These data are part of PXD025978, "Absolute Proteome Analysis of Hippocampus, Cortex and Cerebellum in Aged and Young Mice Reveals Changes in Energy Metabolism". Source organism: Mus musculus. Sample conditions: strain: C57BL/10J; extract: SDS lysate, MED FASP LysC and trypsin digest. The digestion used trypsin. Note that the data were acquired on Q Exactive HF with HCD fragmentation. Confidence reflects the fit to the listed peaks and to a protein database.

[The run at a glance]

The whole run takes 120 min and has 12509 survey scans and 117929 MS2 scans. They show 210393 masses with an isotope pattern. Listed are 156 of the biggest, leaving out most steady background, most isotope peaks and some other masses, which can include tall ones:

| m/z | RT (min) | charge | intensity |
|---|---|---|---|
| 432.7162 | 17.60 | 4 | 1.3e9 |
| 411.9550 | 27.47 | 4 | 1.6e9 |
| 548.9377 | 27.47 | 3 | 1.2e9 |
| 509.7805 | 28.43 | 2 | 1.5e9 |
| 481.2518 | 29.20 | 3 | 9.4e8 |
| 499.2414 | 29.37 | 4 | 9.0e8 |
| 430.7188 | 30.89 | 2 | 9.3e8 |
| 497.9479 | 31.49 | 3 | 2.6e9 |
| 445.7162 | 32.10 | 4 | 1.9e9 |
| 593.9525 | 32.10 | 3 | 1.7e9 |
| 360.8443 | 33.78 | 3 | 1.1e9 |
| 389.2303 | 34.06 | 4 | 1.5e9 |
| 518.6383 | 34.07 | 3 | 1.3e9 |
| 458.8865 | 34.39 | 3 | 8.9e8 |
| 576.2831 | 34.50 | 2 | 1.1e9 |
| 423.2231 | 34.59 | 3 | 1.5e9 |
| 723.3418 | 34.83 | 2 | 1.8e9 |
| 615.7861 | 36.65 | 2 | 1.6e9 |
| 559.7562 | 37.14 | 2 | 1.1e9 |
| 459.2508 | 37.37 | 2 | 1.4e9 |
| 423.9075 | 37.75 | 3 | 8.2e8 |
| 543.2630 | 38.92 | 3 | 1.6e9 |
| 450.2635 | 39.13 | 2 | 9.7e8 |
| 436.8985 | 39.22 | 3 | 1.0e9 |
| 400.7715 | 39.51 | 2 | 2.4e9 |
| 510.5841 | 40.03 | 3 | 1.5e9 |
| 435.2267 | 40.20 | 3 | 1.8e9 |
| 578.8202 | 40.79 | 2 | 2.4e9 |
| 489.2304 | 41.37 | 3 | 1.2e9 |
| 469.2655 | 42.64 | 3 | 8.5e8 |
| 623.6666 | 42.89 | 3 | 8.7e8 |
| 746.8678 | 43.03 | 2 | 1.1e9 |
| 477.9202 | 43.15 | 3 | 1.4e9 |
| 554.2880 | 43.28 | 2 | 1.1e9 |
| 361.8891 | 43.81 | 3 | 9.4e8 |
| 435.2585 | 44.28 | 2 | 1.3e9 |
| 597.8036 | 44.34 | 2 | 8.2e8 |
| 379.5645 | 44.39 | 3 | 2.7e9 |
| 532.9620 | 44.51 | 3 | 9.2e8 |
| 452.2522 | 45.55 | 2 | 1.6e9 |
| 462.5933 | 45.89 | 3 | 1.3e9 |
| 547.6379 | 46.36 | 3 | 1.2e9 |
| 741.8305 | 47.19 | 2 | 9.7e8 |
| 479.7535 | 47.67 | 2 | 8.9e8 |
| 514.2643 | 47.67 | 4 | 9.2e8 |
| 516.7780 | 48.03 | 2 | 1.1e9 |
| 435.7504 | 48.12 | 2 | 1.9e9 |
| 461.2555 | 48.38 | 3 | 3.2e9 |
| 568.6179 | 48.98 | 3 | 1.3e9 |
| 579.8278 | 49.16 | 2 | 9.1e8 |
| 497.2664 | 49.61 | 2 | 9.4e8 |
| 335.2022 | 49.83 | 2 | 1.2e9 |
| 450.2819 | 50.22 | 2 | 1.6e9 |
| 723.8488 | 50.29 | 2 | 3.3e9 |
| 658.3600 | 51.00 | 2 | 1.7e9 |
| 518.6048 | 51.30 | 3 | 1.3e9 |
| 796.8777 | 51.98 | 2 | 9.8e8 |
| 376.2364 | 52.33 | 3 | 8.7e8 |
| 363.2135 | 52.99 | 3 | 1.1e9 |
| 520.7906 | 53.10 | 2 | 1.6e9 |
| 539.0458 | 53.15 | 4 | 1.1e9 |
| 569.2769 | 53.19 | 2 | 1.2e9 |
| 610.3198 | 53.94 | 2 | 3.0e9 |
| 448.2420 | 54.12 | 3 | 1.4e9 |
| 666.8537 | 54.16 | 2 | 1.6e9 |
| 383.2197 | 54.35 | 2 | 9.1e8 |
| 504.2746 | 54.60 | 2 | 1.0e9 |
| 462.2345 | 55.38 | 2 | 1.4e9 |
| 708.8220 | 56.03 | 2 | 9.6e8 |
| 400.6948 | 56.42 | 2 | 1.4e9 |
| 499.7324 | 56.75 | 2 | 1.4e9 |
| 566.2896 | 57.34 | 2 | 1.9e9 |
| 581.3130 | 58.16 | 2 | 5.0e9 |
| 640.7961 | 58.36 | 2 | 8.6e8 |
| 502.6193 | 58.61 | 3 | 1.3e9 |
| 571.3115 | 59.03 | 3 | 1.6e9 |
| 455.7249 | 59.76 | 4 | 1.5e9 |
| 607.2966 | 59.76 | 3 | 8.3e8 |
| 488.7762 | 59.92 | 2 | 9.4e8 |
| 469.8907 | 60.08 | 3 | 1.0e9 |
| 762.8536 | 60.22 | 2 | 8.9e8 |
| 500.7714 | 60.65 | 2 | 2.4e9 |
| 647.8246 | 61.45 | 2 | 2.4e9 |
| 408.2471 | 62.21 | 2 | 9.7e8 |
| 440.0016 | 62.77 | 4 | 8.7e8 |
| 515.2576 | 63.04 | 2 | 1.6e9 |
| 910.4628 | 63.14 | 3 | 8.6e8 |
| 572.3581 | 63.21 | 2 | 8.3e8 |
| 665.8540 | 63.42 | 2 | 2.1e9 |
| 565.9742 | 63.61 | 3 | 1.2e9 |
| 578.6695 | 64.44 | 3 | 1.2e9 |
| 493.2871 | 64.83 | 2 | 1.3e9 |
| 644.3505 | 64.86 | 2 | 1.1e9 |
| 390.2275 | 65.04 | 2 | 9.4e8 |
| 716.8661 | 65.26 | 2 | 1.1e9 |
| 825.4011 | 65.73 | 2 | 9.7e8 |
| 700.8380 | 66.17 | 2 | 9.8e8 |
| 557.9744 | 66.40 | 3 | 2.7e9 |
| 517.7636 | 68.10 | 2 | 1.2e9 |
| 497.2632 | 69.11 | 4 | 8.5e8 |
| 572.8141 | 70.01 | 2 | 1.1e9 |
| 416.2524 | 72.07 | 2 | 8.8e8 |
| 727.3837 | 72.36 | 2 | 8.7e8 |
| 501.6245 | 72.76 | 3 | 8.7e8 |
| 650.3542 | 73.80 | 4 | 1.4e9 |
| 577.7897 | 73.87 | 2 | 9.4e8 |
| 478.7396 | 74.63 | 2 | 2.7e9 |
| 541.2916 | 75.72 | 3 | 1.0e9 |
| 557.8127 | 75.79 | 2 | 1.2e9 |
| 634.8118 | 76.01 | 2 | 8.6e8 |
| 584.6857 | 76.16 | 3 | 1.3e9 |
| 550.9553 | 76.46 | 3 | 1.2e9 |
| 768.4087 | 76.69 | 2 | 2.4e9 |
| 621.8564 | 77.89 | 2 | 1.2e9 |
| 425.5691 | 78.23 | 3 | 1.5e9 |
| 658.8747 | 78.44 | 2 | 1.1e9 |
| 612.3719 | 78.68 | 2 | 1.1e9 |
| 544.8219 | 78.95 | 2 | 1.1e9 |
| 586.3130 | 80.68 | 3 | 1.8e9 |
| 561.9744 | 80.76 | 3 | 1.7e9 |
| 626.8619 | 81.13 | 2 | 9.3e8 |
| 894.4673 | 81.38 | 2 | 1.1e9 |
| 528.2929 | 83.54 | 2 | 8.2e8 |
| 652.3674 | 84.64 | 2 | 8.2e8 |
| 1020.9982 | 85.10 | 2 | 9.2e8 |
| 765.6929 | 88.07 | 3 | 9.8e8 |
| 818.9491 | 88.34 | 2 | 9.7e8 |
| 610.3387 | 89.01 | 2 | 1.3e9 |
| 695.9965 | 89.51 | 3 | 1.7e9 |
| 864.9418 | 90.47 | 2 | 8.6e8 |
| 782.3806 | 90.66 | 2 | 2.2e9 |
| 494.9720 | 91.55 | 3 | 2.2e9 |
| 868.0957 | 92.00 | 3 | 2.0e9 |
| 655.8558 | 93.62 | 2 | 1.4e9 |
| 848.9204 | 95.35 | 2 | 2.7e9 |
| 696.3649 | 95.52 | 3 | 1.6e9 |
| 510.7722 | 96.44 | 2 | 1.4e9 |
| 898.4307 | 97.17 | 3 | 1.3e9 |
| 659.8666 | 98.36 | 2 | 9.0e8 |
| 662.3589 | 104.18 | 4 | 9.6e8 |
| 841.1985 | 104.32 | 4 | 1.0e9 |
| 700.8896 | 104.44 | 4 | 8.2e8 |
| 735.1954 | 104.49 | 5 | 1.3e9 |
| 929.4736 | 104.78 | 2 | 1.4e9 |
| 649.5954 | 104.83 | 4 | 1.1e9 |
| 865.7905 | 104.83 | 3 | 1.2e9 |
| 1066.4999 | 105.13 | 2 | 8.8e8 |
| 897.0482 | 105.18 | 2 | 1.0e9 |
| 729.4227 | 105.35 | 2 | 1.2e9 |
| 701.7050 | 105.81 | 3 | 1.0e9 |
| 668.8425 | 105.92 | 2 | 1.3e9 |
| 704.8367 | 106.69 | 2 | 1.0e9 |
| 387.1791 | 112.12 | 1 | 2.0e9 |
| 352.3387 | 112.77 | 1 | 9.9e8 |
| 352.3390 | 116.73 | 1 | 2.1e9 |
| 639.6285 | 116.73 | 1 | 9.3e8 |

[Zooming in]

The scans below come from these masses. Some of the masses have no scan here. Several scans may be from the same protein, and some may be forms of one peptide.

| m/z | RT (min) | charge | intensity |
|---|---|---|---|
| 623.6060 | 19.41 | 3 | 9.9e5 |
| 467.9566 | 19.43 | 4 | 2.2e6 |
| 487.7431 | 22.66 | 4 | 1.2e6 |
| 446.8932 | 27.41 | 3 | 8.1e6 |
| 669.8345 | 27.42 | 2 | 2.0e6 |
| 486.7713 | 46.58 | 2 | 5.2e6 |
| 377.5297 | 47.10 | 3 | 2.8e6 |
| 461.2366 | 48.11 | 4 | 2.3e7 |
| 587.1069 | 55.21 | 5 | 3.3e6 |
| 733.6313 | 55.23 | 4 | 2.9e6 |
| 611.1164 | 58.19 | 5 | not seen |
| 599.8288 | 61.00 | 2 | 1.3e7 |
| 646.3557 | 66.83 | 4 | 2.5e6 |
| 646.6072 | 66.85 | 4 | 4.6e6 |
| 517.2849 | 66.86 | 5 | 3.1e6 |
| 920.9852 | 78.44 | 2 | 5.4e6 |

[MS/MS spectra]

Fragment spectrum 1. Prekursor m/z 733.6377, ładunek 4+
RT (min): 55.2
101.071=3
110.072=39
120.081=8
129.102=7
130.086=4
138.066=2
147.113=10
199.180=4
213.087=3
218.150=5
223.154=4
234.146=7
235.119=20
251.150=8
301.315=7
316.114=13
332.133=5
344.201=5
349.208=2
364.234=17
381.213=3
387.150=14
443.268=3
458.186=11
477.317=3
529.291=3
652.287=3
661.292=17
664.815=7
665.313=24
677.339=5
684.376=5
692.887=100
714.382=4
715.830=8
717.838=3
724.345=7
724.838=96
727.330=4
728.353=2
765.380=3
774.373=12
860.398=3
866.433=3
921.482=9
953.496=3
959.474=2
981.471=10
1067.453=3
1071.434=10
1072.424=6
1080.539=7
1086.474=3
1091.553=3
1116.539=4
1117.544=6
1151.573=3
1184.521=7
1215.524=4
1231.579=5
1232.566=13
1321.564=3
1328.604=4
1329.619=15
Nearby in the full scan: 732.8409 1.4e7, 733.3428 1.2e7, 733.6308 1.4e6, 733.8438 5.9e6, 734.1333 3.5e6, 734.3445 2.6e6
Likeliest peptide: LLHLSSSTNHPASSDPRFQPLTAQQAK
Probability: 0.90
From: Cyclin-dependent kinase-like 5 (Cdkl5, Q3UTQ8)
Annotated peaks: Imm-Q (101.071); Imm-H (110.072); Imm-F (120.081); y1-H2O (129.102); y1-NH3 (130.086); y1 (147.113); a2 (199.180); y2 (218.150); b3 (364.234); internal SSDP (387.150); internal PASSD (458.186); b4 (477.317); internal PRFQ (529.291); y12-NH3²⁺ (684.376); y12²⁺ (692.887); b15-H2O²⁺ (765.380); b15²⁺ (774.373); y17²⁺ (921.482); b9 (953.496)

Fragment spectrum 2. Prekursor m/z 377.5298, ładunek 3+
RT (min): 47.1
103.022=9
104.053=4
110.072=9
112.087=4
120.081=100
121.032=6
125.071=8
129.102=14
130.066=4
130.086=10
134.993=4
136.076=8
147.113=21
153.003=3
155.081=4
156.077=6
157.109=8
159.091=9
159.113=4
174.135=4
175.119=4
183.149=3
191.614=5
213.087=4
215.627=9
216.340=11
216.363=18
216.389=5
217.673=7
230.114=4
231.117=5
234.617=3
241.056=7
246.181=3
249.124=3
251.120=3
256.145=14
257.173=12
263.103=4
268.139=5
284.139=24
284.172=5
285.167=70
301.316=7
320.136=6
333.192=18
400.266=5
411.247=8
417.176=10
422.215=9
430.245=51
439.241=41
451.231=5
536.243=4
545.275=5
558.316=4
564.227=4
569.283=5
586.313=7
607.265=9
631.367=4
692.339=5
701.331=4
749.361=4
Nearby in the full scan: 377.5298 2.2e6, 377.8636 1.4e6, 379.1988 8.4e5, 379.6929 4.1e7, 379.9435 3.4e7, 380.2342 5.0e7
Likeliest peptide: RQPGFDPWK
Probability: 0.99
From: Cyclin-dependent kinase-like 5 (Cdkl5, Q3UTQ8)
Annotated peaks: Imm-R-NH3 (112.087); Imm-F (120.081); y1-H2O (129.102); y1-NH3 (130.086); y1 (147.113); internal PG (155.081); Imm-W (159.091); b3²⁺ (191.614); internal DP (213.087); y3²⁺ (215.627); internal PW-CO (256.145); a2 (257.173); internal FD (263.103); b2-NH3 (268.139); internal PW (284.139); b2 (285.167); y2 (333.192); a4 (411.247); internal PGFD (417.176); b4-NH3 (422.215); y3 (430.245); b4 (439.241); y4 (545.275); a5 (558.316); b5-NH3 (569.283); b5 (586.313); y5 (692.339); b6 (701.331); y6 (749.361)

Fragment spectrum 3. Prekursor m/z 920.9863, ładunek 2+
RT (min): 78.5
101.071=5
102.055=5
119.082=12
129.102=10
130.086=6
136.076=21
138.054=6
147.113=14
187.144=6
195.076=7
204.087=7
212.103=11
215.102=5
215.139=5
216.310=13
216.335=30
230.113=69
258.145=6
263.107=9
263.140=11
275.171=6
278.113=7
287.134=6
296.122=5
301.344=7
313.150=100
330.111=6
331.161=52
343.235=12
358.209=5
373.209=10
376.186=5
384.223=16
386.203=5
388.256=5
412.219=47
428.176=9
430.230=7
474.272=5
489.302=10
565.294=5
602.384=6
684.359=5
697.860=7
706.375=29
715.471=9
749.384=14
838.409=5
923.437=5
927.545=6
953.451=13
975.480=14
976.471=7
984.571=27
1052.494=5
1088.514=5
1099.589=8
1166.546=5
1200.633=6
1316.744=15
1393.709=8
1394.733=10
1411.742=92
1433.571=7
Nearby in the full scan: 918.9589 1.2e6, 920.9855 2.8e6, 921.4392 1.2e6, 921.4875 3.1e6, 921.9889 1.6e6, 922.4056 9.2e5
Likeliest peptide: TQTVPNTDGPDLLTLQK
Probability: 0.99
From: Cyclin-dependent kinase-like 5 (Cdkl5, Q3UTQ8)
Annotated peaks: Imm-Q (101.071); y1-H2O (129.102); y1-NH3 (130.086); y1 (147.113); internal LT-CO (187.144); b2-H2O (212.103); internal LT (215.139); b2 (230.113); y2-NH3 (258.145); y2 (275.171); b3-H2O (313.150); b3 (331.161); y3 (388.256); b4-H2O (412.219); internal PNTD (428.176); b4 (430.230); y4 (489.302); y5 (602.384); y13-NH3²⁺ (697.860); y13²⁺ (706.375); y6 (715.471); y8 (927.545); y9 (984.571); y10 (1099.589); y13 (1411.742)

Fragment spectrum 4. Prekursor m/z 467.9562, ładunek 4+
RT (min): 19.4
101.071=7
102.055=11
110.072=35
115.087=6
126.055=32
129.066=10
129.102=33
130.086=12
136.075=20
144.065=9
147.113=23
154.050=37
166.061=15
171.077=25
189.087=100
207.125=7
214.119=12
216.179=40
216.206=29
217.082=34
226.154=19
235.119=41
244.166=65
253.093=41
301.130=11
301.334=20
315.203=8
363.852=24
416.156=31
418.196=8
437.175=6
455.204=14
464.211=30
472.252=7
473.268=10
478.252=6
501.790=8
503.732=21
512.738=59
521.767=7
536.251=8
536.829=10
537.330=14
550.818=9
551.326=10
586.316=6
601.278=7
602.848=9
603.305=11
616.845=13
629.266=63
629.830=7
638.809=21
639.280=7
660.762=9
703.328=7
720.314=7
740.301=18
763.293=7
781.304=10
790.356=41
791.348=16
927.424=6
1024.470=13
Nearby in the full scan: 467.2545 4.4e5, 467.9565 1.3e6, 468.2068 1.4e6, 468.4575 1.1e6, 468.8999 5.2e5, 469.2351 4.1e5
Likeliest peptide: SEGGVYHDPHSDDGTAPK
Probability: 0.99
From: Cyclin-dependent kinase-like 5 (Cdkl5, Q3UTQ8)
Annotated peaks: Imm-E (102.055); Imm-H (110.072); y1-H2O (129.102); y1-NH3 (130.086); Imm-Y (136.075); y1 (147.113); a2 (189.087); internal PH-CO (207.125); internal GGV (214.119); b2 (217.082); y2-H2O (226.154); internal PH (235.119); y2 (244.166); internal HD (253.093); internal YH (301.130); y3 (315.203); internal YHD (416.156); internal DPHS (437.175); y9-H2O²⁺ (455.204); y9²⁺ (464.211); y5 (473.268); y10-H2O²⁺ (503.732); y10²⁺ (512.738); y7 (703.328); y13²⁺ (720.314); y8 (790.356); y9 (927.424); y10 (1024.470)

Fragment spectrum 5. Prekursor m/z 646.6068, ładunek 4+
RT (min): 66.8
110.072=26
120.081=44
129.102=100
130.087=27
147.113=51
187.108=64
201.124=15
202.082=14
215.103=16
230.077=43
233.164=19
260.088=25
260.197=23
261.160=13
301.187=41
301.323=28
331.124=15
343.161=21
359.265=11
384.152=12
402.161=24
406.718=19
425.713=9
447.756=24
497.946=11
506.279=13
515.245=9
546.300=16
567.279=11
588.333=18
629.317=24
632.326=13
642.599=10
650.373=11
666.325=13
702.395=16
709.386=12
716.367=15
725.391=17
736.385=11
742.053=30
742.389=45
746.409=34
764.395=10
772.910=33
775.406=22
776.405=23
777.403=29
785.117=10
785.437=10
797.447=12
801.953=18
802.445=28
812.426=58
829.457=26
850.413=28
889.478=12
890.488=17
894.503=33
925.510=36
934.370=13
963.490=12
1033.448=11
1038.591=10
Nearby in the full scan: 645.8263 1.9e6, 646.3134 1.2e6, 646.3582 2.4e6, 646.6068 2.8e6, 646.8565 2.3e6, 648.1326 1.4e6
Likeliest peptide: NDIVHRDIKPENLLISHNDVLK with an M+1 precursor
Probability: 0.99
From: Cyclin-dependent kinase-like 5 (Cdkl5, Q3UTQ8)
Annotated peaks: Imm-H (110.072); y1-H2O (129.102); y1-NH3 (130.087); y1 (147.113); internal DV-CO (187.108); internal IS (201.124); a2 (202.082); internal DV (215.103); b2 (230.077); y2 (260.197); b3 (343.161); y3 (359.265); y7²⁺ (406.718); b7²⁺ (425.713); y13³⁺ (497.946); b9²⁺ (546.300); y5 (588.333); b12²⁺ (716.367); y6 (725.391); b19³⁺ (742.053); b19³⁺ M+1 (742.389); y13²⁺ (746.409); b13-NH3²⁺ (764.395); b13²⁺ (772.910); y20³⁺ (785.117); y14-NH3²⁺ (801.953); y7 (812.426); b14²⁺ (829.457); b7 (850.413); y8 (925.510); b8 (963.490); y9 (1038.591)

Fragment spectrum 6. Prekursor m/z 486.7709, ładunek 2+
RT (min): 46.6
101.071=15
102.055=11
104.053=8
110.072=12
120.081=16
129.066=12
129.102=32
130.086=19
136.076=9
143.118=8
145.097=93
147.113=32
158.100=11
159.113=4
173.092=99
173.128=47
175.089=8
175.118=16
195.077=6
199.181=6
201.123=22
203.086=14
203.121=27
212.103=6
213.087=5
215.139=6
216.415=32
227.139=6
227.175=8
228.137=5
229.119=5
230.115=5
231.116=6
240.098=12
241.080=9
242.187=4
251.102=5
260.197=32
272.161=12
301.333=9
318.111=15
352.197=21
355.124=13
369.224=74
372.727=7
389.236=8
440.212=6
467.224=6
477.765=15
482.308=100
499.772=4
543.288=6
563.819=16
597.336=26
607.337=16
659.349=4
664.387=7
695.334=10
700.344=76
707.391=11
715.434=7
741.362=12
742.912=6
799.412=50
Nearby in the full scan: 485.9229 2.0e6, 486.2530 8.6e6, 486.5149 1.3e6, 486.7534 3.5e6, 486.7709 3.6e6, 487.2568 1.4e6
Likeliest peptide: QENIVELK
Probability: 0.98
From: Cyclin-dependent kinase-like 5 (Cdkl5, Q3UTQ8)
Annotated peaks: a1 (101.071); Imm-E (102.055); y1-H2O (129.102); y1-NH3 (130.086); y1 (147.113); a2 (230.115); b2-H2O (240.098); b2-NH3 (241.080); y2-H2O (242.187); y2 (260.197); b3-NH3 (355.124); y3 (389.236); b4-H2O (467.224); precursor-H2O²⁺ (477.765); b6-H2O (695.334); y6 (715.434)
Probable second peptide in the scan: TAVCDIPPR, charge 2, m/z 486.25; its peaks: b2 (173.092); y1 (175.118); b3 (272.161); y3 (369.224); y4 (482.308); y5 (597.336); y6 (700.344); y7 (799.412)

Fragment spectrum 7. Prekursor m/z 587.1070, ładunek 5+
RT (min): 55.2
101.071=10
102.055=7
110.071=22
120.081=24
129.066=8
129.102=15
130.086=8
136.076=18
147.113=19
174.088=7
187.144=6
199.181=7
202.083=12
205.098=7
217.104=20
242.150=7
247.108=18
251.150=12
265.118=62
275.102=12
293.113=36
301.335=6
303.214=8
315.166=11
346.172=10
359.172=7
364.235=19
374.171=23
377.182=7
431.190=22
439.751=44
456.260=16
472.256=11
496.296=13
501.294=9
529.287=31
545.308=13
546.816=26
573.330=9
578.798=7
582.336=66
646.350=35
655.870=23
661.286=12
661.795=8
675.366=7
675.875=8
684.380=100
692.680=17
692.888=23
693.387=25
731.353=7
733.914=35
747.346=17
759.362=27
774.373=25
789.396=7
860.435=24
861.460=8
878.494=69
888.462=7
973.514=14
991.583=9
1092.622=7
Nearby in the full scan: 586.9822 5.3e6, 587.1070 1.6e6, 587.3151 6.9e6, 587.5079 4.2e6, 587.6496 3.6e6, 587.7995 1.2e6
The same neutral mass as scan 1, at another charge and at about the same time. Recurring here: that scan's b3, b15²⁺, y1 and y12²⁺.
Likeliest peptide: LLHLSSSTNHPASSDPRFQPLTAQQAK
Probability: 0.60
From: Cyclin-dependent kinase-like 5 (Cdkl5, Q3UTQ8), if the peptide is right
Annotated peaks: Imm-Q (101.071); Imm-H (110.071); Imm-F (120.081); y1-H2O (129.102); y1-NH3 (130.086); y1 (147.113); a2 (199.181); y6-NH3²⁺ (315.166); b3 (364.235); internal PRFQ (529.287); y5 (545.308); y6 (646.350); y12-NH3²⁺ (684.380); b19³⁺ (692.680); y12²⁺ (692.888); y12²⁺ M+1 (693.387); b15²⁺ (774.373)

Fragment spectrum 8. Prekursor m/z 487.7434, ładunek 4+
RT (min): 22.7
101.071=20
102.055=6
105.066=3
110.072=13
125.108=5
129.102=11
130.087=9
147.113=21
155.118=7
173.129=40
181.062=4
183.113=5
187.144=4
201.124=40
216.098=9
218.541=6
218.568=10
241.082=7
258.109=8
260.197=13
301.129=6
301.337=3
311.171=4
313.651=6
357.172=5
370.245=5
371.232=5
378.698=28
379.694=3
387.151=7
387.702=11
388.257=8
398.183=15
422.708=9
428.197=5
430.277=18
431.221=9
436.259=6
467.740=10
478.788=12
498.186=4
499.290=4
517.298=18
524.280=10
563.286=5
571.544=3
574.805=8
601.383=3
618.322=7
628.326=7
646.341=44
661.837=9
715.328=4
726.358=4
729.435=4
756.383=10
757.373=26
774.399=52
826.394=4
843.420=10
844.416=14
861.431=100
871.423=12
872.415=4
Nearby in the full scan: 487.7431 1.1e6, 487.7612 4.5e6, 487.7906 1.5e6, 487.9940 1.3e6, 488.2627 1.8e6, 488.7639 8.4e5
Likeliest peptide: PYHVESSTLSNRNQSTK
Probability: 0.99
From: Cyclin-dependent kinase-like 5 (Cdkl5, Q3UTQ8)
Annotated peaks: Imm-Q (101.071); Imm-E (102.055); Imm-H (110.072); y1-H2O (129.102); y1-NH3 (130.087); y1 (147.113); b5²⁺ (313.651); b3 (398.183); y8²⁺ (467.740); y9²⁺ (524.280); y15³⁺ (563.286); y10²⁺ (574.805); y11²⁺ (618.322); y12²⁺ (661.837); y13²⁺ (726.358); y15²⁺ (844.416)

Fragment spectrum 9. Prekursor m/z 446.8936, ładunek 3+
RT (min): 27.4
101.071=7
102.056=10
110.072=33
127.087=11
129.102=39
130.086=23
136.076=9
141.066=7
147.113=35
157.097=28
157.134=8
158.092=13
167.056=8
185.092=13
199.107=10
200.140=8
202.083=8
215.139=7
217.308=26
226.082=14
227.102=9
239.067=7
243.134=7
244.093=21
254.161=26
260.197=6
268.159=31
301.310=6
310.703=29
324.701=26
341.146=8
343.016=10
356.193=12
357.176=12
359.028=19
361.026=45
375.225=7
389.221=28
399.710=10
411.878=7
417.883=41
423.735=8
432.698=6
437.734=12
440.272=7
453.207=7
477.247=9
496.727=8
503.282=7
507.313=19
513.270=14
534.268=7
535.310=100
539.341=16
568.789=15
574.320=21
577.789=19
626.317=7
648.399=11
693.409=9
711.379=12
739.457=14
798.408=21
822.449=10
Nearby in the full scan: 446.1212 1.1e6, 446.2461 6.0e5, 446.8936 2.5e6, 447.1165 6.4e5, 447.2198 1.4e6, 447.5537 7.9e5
Likeliest peptide: SPENISHADQLK
Probability: 0.99
From: Cyclin-dependent kinase-like 5 (Cdkl5, Q3UTQ8)
Annotated peaks: Imm-Q (101.071); Imm-E (102.056); Imm-H (110.072); y1-H2O (129.102); y1-NH3 (130.086); y1 (147.113); a2 (157.097); b2 (185.092); y2 (260.197); internal PEN (341.146); y6²⁺ (356.193); internal ENI (357.176); y7²⁺ (399.710); y11³⁺ (417.883); y4 (503.282); y9²⁺ (513.270); y10-H2O²⁺ (568.789); y5 (574.320); y10²⁺ (577.789); y11²⁺ (626.317); y6 (711.379); y7 (798.408)

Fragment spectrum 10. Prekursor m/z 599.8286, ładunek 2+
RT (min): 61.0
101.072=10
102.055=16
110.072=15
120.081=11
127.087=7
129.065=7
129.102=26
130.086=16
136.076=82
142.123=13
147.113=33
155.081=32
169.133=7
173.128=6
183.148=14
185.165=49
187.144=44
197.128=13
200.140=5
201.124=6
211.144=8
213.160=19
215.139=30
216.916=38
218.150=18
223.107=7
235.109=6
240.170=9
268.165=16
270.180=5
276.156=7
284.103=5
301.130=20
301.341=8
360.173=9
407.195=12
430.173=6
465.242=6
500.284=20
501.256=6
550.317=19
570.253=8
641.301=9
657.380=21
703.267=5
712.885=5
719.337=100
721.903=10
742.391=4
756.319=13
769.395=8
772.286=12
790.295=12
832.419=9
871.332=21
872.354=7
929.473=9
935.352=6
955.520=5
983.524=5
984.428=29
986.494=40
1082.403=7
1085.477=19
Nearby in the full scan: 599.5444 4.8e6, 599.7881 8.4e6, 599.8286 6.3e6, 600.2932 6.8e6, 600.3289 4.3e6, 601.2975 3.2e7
Likeliest peptide: VLGPLPSEQMK
Probability: 0.99
From: Cyclin-dependent kinase-like 5 (Cdkl5, Q3UTQ8)
Annotated peaks: Imm-Q (101.072); Imm-E (102.055); y1-H2O (129.102); y1-NH3 (130.086); y1 (147.113); a2 (185.165); b2 (213.160); internal LGP (268.165); b3 (270.180); y6²⁺ (360.173); y8²⁺ (465.242); y6 (719.337); y7 (832.419); y8 (929.473); y9 (986.494)

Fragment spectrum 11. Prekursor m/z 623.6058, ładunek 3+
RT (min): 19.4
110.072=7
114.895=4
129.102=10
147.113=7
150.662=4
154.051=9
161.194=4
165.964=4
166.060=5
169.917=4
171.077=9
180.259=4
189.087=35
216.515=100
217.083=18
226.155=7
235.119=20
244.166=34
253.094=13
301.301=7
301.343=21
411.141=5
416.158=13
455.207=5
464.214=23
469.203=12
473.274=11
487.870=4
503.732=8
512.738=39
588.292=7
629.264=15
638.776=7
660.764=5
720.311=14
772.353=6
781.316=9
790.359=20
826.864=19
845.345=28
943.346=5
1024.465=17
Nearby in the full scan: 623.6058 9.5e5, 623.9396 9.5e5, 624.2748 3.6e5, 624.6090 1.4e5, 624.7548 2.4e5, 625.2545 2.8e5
Same neutral mass as scan 4, at another charge and at about the same time. The peaks in common include scan 4's y1, y2, y5, y8, y9²⁺, y10, y10²⁺ and y13²⁺.
Likeliest peptide: SEGGVYHDPHSDDGTAPK
Probability: 0.99
From: Cyclin-dependent kinase-like 5 (Cdkl5, Q3UTQ8)
Annotated peaks: Imm-H (110.072); y1-H2O (129.102); y1 (147.113); a2 (189.087); b2 (217.083); y2-H2O (226.155); internal PH (235.119); y2 (244.166); internal HD (253.094); internal YHD (416.158); y9-H2O²⁺ (455.207); y9²⁺ (464.214); y5 (473.274); y10-H2O²⁺ (503.732); y10²⁺ (512.738); y6 (588.292); y12²⁺ (638.776); y13²⁺ (720.311); y8-H2O (772.353); y8 (790.359); y16²⁺ (826.864); b8 (845.345); y10 (1024.465)

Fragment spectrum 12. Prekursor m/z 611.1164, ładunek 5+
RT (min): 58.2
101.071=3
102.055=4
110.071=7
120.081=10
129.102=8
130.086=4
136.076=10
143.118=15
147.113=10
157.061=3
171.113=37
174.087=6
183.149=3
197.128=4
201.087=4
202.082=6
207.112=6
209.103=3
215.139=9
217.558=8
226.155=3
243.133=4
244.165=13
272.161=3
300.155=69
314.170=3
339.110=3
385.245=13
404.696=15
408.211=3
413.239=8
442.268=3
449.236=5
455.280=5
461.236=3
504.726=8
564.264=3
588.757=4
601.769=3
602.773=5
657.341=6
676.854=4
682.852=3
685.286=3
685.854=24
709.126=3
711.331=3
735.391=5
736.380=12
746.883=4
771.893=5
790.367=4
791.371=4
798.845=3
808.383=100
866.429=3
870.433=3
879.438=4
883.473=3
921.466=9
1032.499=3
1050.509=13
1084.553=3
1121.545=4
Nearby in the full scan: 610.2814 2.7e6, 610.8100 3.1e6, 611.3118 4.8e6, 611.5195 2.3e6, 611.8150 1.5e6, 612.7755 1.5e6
Likeliest peptide: NSFSEIRIHPLSQATGGSSNIRQEPTPK
Probability: 0.90
From: Cyclin-dependent kinase-like 5 (Cdkl5, Q3UTQ8)
Annotated peaks: Imm-Q (101.071); Imm-E (102.055); Imm-H (110.071); Imm-F (120.081); y1-H2O (129.102); y1-NH3 (130.086); y1 (147.113); a2 (174.087); b2 (202.082); y2-H2O (226.155); y2 (244.165); y4 (442.268); b12³⁺ (461.236); y12²⁺ (657.341); y13-H2O²⁺ (676.854); b12-NH3²⁺ (682.852); y13²⁺ (685.854); y14²⁺ (736.380); b13-NH3²⁺ (746.883); y15²⁺ (771.893); y17-H2O²⁺ (870.433); y17²⁺ (879.438); b9 (1084.553)

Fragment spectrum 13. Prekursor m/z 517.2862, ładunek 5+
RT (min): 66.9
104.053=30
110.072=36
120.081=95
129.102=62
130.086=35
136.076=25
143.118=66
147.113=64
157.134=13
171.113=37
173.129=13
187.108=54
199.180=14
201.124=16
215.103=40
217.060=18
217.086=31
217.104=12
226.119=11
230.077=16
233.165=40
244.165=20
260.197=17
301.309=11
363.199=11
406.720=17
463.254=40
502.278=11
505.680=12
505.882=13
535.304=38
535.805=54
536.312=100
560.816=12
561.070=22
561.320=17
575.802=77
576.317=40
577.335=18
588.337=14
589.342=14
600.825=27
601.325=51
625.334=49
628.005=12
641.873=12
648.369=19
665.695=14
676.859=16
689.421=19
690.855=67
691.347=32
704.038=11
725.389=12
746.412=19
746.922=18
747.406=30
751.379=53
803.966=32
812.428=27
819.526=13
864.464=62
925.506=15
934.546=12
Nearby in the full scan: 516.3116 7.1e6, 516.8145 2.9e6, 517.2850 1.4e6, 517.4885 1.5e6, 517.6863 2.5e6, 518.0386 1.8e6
Likeliest peptide: NDIVHRDIKPENLLISHNDVLK
Probability: 0.90
From: Cyclin-dependent kinase-like 5 (Cdkl5, Q3UTQ8)
Annotated peaks: Imm-H (110.072); y1-H2O (129.102); y1-NH3 (130.086); y1 (147.113); b2 (230.077); y2 (260.197); y6²⁺ (363.199); y7²⁺ (406.720); y8²⁺ (463.254); y5 (588.337); b17³⁺ (665.695); y6 (725.389); y13²⁺ (746.412); y7 (812.428); y8 (925.506)

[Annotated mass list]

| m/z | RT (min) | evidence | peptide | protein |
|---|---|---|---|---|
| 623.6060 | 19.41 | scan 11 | SEGGVYHDPHSDDGTAPK | Cdkl5 |
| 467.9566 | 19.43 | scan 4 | SEGGVYHDPHSDDGTAPK | Cdkl5 |
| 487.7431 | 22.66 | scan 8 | PYHVESSTLSNRNQSTK | Cdkl5 |
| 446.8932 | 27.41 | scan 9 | SPENISHADQLK | Cdkl5 |
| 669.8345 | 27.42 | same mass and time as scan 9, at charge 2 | SPENISHADQLK | Cdkl5 |
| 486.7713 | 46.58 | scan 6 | QENIVELK | Cdkl5 |
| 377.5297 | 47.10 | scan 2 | RQPGFDPWK | Cdkl5 |
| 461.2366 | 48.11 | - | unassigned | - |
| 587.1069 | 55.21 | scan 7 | LLHLSSSTNHPASSDPRFQPLTAQQAK (uncertain) | Cdkl5, if the peptide is right |
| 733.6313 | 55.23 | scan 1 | LLHLSSSTNHPASSDPRFQPLTAQQAK | Cdkl5 |
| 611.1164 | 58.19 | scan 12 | NSFSEIRIHPLSQATGGSSNIRQEPTPK | Cdkl5 |
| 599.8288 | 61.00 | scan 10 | VLGPLPSEQMK | Cdkl5 |
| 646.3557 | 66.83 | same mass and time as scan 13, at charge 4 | NDIVHRDIKPENLLISHNDVLK | Cdkl5 |
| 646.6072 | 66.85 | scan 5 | NDIVHRDIKPENLLISHNDVLK with an M+1 precursor | Cdkl5 |
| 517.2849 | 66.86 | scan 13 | NDIVHRDIKPENLLISHNDVLK | Cdkl5 |
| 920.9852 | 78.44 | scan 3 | TQTVPNTDGPDLLTLQK | Cdkl5 |

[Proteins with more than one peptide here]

- Scans 1, 2, 3, 4, 5, 6, 8, 9, 10, 11, 12 and 13: 10 peptides of Cyclin-dependent kinase-like 5 (Cdkl5, Q3UTQ8). These scans cover residues 69-76, 129-150, 226-236, 315-331, 681-698, 752-772, 790-806 and 842-896 of its 938 residues. Scan 7 may belong here too.